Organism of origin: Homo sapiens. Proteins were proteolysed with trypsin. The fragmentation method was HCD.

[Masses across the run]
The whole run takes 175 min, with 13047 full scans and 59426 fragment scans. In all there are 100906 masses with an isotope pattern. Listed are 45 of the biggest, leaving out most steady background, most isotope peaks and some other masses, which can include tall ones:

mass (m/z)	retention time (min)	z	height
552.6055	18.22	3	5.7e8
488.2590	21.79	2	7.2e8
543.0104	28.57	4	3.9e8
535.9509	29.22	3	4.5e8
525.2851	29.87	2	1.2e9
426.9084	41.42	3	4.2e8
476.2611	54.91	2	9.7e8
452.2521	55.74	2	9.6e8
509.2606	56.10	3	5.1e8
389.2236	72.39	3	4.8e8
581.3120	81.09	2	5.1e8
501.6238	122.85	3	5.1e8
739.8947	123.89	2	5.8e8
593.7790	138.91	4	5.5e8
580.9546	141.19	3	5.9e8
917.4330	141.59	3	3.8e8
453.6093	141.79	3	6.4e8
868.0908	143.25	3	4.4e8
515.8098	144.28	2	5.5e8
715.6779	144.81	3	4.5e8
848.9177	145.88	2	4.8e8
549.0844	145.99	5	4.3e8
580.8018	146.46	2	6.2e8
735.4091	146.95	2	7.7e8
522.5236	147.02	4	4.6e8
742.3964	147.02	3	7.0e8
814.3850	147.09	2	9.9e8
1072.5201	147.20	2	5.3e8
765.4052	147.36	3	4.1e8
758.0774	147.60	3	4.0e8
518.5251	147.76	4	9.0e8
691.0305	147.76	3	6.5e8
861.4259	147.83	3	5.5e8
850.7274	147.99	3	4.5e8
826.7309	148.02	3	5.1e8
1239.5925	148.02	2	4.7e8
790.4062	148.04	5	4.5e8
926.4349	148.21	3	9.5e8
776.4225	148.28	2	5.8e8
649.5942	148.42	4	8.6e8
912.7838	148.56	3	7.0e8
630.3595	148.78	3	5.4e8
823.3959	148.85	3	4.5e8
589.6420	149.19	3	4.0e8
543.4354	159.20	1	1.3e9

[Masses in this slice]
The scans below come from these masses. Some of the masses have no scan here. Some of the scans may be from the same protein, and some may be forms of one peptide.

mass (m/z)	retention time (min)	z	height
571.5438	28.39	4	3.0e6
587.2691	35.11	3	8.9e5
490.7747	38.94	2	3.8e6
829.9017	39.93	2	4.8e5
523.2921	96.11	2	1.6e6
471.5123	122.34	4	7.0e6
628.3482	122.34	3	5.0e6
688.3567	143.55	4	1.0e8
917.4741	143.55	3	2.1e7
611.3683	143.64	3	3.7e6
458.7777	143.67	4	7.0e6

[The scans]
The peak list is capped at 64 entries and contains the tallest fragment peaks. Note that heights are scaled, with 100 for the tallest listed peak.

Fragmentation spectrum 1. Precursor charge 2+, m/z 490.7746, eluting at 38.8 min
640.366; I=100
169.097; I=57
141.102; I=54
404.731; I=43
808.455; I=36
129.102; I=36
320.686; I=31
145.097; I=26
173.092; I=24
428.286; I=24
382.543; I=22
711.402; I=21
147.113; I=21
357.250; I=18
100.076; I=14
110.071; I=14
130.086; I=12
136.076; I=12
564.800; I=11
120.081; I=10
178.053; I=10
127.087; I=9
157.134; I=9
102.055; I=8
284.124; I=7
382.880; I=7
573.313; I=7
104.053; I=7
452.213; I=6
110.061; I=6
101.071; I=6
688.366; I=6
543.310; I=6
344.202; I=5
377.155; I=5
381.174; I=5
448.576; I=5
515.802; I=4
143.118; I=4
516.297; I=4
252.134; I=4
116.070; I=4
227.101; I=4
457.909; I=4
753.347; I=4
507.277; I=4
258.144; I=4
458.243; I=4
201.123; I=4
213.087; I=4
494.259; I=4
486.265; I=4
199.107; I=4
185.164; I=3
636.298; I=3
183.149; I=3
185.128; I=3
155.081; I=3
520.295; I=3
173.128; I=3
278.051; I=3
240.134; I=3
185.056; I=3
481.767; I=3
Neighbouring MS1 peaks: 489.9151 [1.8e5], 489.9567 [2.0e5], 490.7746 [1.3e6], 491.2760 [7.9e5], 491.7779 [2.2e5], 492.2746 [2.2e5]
Best hit: ATPAPDAPLK
Confidence: 99%
Peak labels: 147.113 = y1, 357.250 = y3, 428.286 = y4, 543.310 = y5, 640.366 = y6, 320.686 = y6++, 711.402 = y7, 808.455 = y8, 404.731 = y8++, 173.092 = b2, 129.102 = y1-H2O, 130.086 = y1-NH3, 155.081 = b2-H2O, 252.134 = b3-H2O, 145.097 = a2, 481.767 = precursor-H2O++, 141.102 = internal PA-CO, 169.097 = internal PA, 199.107 = internal TP, 213.087 = internal PD, 284.124 = internal APD, 381.174 = internal PAPD, 452.213 = internal PAPDA, 494.259 = internal PDAPL

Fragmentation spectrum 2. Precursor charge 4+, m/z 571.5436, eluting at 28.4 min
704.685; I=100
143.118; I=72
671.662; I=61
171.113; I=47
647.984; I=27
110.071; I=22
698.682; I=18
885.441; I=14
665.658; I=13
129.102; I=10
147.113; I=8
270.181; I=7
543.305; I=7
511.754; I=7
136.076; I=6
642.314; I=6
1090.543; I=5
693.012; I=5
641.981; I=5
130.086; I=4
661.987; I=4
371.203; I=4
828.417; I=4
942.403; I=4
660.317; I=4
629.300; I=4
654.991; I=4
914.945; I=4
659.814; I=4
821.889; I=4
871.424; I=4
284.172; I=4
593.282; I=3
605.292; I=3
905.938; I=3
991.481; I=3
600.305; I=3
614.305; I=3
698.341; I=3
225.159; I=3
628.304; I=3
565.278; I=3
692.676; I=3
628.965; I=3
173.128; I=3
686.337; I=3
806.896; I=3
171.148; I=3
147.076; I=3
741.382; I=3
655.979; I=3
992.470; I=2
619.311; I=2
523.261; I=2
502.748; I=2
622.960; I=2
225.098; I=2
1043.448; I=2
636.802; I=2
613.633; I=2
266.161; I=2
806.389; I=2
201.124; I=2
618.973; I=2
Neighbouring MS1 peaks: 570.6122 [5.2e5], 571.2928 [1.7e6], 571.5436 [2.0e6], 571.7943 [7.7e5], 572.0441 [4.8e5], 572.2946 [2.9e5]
Best hit: AVVASSRLGSASSSHGSIQESHK at M+1
Confidence: 99%
Peak labels: 147.113 = y1, 284.172 = y2, 371.203 = y3, 628.304 = y5, 741.382 = y6, 828.417 = y7, 885.441 = y8, 511.754 = y9++, 806.389 = y16++, 618.973 = y18+++, 647.984 = y19+++, 671.662 = y20+++, 704.685 = y21+++, 171.113 = b2, 270.181 = b3, 129.102 = y1-H2O, 130.086 = y1-NH3, 266.161 = y2-H2O, 502.748 = y9-H2O++, 991.481 = b21-NH3++, 143.118 = a2, 173.128 = internal SI-CO, 201.124 = internal SI, 225.098 = internal SH, 110.071 = immonium H, 619.311 = y18+++ isotope, 806.896 = y16++ isotope

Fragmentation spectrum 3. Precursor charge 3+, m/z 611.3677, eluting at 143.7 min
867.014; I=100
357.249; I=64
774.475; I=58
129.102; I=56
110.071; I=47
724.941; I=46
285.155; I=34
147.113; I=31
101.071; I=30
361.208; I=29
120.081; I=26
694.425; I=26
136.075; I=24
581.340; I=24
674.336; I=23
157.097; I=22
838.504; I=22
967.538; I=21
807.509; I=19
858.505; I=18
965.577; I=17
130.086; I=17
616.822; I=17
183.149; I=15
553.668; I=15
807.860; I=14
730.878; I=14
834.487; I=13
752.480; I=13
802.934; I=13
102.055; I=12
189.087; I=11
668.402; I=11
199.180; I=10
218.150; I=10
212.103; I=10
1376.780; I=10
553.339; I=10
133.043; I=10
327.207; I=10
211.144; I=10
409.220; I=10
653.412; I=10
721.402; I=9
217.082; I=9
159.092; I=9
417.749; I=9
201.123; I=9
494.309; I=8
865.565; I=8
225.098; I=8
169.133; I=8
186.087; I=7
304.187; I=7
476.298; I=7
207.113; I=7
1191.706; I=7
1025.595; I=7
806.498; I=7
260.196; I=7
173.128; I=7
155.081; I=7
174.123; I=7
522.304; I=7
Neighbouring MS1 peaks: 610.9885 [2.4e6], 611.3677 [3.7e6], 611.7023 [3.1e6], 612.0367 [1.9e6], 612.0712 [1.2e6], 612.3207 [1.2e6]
Best hit: VGQVIRVIC(cam)ILSHPIK
Confidence: 99%
Peak labels: 147.113 = y1, 260.196 = y2, 357.249 = y3, 494.309 = y4, 581.340 = y5, 694.425 = y6, 807.509 = y7, 967.538 = y8, 668.402 = y11++, 724.941 = y12++, 774.475 = y13++, 838.504 = y14++, 867.014 = y15++, 157.097 = b2, 285.155 = b3, 653.412 = b6, 327.207 = b6++, 752.480 = b7, 865.565 = b8, 1025.595 = b9, 130.086 = y1-NH3, 476.298 = y4-H2O, 858.505 = y15-NH3++, 834.487 = b15-H2O++, 129.102 = a2, 173.128 = internal LS-CO, 183.149 = internal PI-CO, 186.087 = internal GQ, 201.123 = internal LS, 211.144 = internal PI, 225.098 = internal SH, 101.071 = immonium Q, 110.071 = immonium H, 133.043 = immonium C(cam)

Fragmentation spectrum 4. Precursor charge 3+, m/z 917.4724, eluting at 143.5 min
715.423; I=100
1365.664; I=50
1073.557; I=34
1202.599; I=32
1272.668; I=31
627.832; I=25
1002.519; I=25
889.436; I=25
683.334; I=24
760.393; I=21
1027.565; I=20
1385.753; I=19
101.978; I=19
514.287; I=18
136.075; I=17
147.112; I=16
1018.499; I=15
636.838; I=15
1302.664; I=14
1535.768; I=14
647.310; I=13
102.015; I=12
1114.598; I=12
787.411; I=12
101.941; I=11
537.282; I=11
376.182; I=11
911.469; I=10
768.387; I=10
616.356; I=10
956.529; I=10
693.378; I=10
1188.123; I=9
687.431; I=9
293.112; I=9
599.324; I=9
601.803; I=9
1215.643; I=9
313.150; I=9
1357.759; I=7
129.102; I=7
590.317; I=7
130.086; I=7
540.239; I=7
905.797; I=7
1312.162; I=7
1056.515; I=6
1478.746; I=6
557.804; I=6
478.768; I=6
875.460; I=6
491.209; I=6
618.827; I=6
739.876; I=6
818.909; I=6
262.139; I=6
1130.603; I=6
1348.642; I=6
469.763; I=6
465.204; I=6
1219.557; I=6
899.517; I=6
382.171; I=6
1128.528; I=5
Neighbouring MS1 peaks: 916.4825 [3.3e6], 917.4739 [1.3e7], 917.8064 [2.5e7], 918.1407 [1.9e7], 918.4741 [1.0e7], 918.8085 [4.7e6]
Best hit: GLFRAAVPSGASTGIYEALELRDNDK
Confidence: 99%
Peak labels: 147.112 = y1, 262.139 = y2, 376.182 = y3, 491.209 = y4, 647.310 = y5, 760.393 = y6, 889.436 = y7, 1002.519 = y8, 1073.557 = y9, 537.282 = y9++, 1202.599 = y10, 601.803 = y10++, 1365.664 = y11, 683.334 = y11++, 1478.746 = y12, 739.876 = y12++, 1535.768 = y13, 768.387 = y13++, 818.909 = y14++, 1018.499 = y19++, 616.356 = b6, 715.423 = b7, 899.517 = b9, 956.529 = b10, 478.768 = b10++, 1027.565 = b11, 514.287 = b11++, 1114.598 = b12, 557.804 = b12++, 1215.643 = b13, 1272.668 = b14, 636.838 = b14++, 1385.753 = b15, 693.378 = b15++, 1130.603 = b22++, 1188.123 = b23++, 1302.664 = b25++, 129.102 = y1-H2O, 130.086 = y1-NH3, 1348.642 = y11-NH3, 599.324 = b6-NH3, 469.763 = b10-H2O++, 627.832 = b14-H2O++, 687.431 = a7, 1357.759 = a15, 911.469 = precursor-H2O+++, 293.112 = internal YE, 313.150 = internal PSGA, 136.075 = immonium Y

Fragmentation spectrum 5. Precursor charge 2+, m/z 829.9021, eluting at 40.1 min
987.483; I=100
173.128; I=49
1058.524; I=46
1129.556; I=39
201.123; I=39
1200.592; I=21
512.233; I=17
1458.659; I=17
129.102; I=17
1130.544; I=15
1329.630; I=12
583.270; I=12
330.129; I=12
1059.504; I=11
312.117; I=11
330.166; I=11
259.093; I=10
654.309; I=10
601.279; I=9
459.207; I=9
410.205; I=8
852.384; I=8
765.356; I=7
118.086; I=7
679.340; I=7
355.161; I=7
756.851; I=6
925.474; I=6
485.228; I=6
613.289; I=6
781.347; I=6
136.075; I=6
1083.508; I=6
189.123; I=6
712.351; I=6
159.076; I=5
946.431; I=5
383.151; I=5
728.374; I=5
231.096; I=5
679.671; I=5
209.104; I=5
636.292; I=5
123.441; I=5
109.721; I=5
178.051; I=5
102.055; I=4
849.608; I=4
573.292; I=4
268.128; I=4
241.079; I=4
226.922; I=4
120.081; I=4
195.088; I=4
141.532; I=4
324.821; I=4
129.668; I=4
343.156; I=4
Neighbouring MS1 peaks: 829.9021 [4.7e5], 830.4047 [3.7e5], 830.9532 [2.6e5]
Best hit: TVEEAAAPREGQGSSAV
Confidence: 99%
Peak labels: 118.086 = y1, 189.123 = y2, 987.483 = y10, 1058.524 = y11, 1129.556 = y12, 1200.592 = y13, 1329.630 = y14, 1458.659 = y15, 201.123 = b2, 330.166 = b3, 459.207 = b4, 601.279 = b6, 925.474 = b9, 512.233 = b5-H2O, 583.270 = b6-H2O, 654.309 = b7-H2O, 173.128 = a2, 159.076 = internal SA, 231.096 = internal EE-CO, 241.079 = internal EE-H2O, 259.093 = internal EE, 312.117 = internal EEA-H2O, 330.129 = internal EEA, 102.055 = immonium E

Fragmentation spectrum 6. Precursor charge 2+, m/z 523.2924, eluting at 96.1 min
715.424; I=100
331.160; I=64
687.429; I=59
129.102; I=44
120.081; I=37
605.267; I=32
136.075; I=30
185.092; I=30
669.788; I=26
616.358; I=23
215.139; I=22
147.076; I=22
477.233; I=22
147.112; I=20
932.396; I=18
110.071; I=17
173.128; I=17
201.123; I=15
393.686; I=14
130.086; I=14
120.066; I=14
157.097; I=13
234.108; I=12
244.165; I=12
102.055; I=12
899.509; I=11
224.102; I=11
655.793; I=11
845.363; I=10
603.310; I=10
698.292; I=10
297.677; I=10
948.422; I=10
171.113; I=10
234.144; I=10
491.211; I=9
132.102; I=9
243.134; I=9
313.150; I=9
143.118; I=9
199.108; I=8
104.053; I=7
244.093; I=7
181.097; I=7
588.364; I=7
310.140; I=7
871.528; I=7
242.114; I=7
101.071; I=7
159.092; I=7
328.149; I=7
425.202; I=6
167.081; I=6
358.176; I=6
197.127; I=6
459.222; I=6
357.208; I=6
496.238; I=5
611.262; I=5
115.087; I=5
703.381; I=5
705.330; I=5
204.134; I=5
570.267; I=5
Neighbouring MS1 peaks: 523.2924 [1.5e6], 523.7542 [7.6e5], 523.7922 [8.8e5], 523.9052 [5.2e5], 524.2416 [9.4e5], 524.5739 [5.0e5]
Against scan 4, this peptide measures about 1704.83 Da lighter. The peaks in common include scan 4's b6, b7 and b9.
Best hit: GLFRAAVPSGA
Confidence: 99%
Peak labels: 147.076 = y2, 234.108 = y3, 331.160 = y4, 171.113 = b2, 616.358 = b6, 715.424 = b7, 899.509 = b9, 313.150 = y4-H2O, 143.118 = a2, 588.364 = a6, 687.429 = a7, 224.102 = internal PSG-H2O, 242.114 = internal PSG, 120.081 = immonium F

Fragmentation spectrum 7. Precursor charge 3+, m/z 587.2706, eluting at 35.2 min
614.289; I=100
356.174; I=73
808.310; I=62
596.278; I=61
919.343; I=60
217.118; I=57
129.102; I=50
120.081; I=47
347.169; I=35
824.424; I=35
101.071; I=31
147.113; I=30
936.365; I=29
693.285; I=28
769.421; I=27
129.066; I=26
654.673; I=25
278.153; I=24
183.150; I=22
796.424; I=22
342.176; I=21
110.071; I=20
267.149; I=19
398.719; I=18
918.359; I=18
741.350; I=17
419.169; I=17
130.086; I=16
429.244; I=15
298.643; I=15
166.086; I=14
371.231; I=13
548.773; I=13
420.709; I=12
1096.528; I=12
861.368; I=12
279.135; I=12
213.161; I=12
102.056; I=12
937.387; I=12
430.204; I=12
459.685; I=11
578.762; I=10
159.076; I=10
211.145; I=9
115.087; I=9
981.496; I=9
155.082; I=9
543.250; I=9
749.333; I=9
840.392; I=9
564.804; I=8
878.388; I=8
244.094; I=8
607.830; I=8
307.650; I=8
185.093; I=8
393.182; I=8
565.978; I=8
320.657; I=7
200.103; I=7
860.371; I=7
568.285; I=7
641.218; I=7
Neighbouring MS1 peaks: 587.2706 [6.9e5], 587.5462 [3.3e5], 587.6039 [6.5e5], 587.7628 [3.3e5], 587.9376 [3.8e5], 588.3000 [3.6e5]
Best hit: ASRDPSPIQDGNEDMK
Confidence: 99%
Peak labels: 147.113 = y1, 278.153 = y2, 393.182 = y3, 693.285 = y6, 808.310 = y7, 936.365 = y8, 159.076 = b2, 430.204 = b4, 614.289 = b6, 307.650 = b6++, 356.174 = b7++, 824.424 = b8, 129.102 = y1-H2O, 130.086 = y1-NH3, 918.359 = y8-H2O, 919.343 = y8-NH3, 459.685 = y8-H2O++, 596.278 = b6-H2O, 298.643 = b6-H2O++, 347.169 = b7-H2O++, 183.150 = internal PI-CO, 185.093 = internal PS, 211.145 = internal PI, 244.094 = internal QD, 101.071 = immonium Q, 102.056 = immonium E

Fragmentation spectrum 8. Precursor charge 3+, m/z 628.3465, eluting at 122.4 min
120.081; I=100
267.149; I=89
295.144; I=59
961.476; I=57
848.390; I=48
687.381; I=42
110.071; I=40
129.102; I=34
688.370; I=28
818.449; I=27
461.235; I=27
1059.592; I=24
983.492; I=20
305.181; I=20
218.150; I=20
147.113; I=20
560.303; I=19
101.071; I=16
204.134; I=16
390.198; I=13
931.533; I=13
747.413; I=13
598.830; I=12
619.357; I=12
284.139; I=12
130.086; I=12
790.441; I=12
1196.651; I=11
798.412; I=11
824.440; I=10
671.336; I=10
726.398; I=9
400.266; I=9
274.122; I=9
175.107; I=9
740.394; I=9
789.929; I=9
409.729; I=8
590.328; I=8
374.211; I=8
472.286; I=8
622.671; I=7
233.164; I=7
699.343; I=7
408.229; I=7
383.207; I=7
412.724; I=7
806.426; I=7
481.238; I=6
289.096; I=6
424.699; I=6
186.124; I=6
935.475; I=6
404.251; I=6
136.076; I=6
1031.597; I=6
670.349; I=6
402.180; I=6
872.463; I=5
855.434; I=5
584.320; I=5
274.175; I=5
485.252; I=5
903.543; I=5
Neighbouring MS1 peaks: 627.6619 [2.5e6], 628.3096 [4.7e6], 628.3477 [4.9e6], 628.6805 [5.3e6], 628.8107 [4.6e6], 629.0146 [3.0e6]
Best hit: RLTTFQALQHPWVTGK
Confidence: 99%
Peak labels: 147.113 = y1, 204.134 = y2, 305.181 = y3, 404.251 = y4, 590.328 = y5, 687.381 = y6, 824.440 = y7, 412.724 = y7++, 186.124 = b3++, 472.286 = b4, 619.357 = b5, 747.413 = b6, 374.211 = b6++, 818.449 = b7, 409.729 = b7++, 931.533 = b8, 1059.592 = b9, 1196.651 = b10, 598.830 = b10++, 740.394 = b12++, 789.929 = b13++, 129.102 = y1-H2O, 130.086 = y1-NH3, 670.349 = y6-NH3, 806.426 = y7-H2O, 935.475 = y8-NH3, 560.303 = y10-NH3++, 798.412 = y14-H2O++, 903.543 = a8, 1031.597 = a9, 622.671 = precursor-NH3+++, 284.139 = internal PW, 383.207 = internal PWV, 101.071 = immonium Q, 110.071 = immonium H, 120.081 = immonium F

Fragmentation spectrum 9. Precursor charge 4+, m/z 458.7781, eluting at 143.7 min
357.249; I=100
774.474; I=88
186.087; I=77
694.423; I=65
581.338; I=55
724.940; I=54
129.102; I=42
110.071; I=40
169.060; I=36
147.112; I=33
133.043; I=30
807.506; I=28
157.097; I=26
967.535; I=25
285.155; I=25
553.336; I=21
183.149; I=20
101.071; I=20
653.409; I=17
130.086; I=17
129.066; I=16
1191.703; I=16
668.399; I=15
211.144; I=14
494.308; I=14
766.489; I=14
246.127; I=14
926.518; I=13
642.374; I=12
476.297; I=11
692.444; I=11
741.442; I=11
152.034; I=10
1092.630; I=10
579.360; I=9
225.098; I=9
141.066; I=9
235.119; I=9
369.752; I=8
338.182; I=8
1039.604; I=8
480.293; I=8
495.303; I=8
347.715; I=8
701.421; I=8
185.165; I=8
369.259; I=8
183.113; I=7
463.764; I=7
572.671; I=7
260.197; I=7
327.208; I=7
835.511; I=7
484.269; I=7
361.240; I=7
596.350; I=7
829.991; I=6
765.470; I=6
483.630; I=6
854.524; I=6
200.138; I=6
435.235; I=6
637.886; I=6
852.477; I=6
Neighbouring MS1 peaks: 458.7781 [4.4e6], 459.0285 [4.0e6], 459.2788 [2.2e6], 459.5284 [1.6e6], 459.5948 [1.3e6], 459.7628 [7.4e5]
Same neutral mass as scan 3, at another charge and at about the same time. Recurring here: that scan's y4, y5, y6, y7, y8, y11++, y12++ and y13++.
Best hit: VGQVIRVIC(cam)ILSHPIK
Confidence: 99%
Peak labels: 147.112 = y1, 260.197 = y2, 357.249 = y3, 494.308 = y4, 581.338 = y5, 694.423 = y6, 347.715 = y6++, 807.506 = y7, 967.535 = y8, 484.269 = y8++, 668.399 = y11++, 724.940 = y12++, 483.630 = y12+++, 774.474 = y13++, 157.097 = b2, 285.155 = b3, 653.409 = b6, 327.208 = b6++, 130.086 = y1-NH3, 476.297 = y4-H2O, 765.470 = y13-H2O++, 829.991 = y14-NH3++, 129.102 = a2, 183.149 = internal PI-CO, 186.087 = internal GQ, 211.144 = internal PI, 225.098 = internal SH, 235.119 = internal HP, 338.182 = internal LSH, 369.259 = internal VIR, 435.235 = internal LSHP, 101.071 = immonium Q, 110.071 = immonium H, 133.043 = immonium C(cam)

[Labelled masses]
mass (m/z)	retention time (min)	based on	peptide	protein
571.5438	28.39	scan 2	AVVASSRLGSASSSHGSIQESHK at M+1	CAMK4
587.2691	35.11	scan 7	ASRDPSPIQDGNEDMK	CAMK4
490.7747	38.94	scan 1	ATPAPDAPLK	CAMK4
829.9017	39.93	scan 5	TVEEAAAPREGQGSSAV	CAMK4
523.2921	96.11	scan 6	GLFRAAVPSGA	ENO1 (or a close relative)
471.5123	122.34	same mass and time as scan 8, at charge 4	RLTTFQALQHPWVTGK	CAMK4
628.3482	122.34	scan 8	RLTTFQALQHPWVTGK	CAMK4
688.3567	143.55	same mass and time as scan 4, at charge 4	GLFRAAVPSGASTGIYEALELRDNDK	ENO1
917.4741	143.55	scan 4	GLFRAAVPSGASTGIYEALELRDNDK	ENO1
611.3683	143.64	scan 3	VGQVIRVIC(cam)ILSHPIK	GDI2
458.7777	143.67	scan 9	VGQVIRVIC(cam)ILSHPIK	GDI2

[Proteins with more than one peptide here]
- Scans 1, 2, 5, 7 and 8: 5 peptides of Calcium/calmodulin-dependent protein kinase type IV (CAMK4, Q16566). These scans cover residues 173-182, 288-303, 332-370 and 443-459 of its 473 residues.
- Scans 4 and 6: 2 peptides of Alpha-enolase (ENO1, P06733). These scans cover residues 29-54 of its 434 residues. 1 of the peptides could also come from a close relative.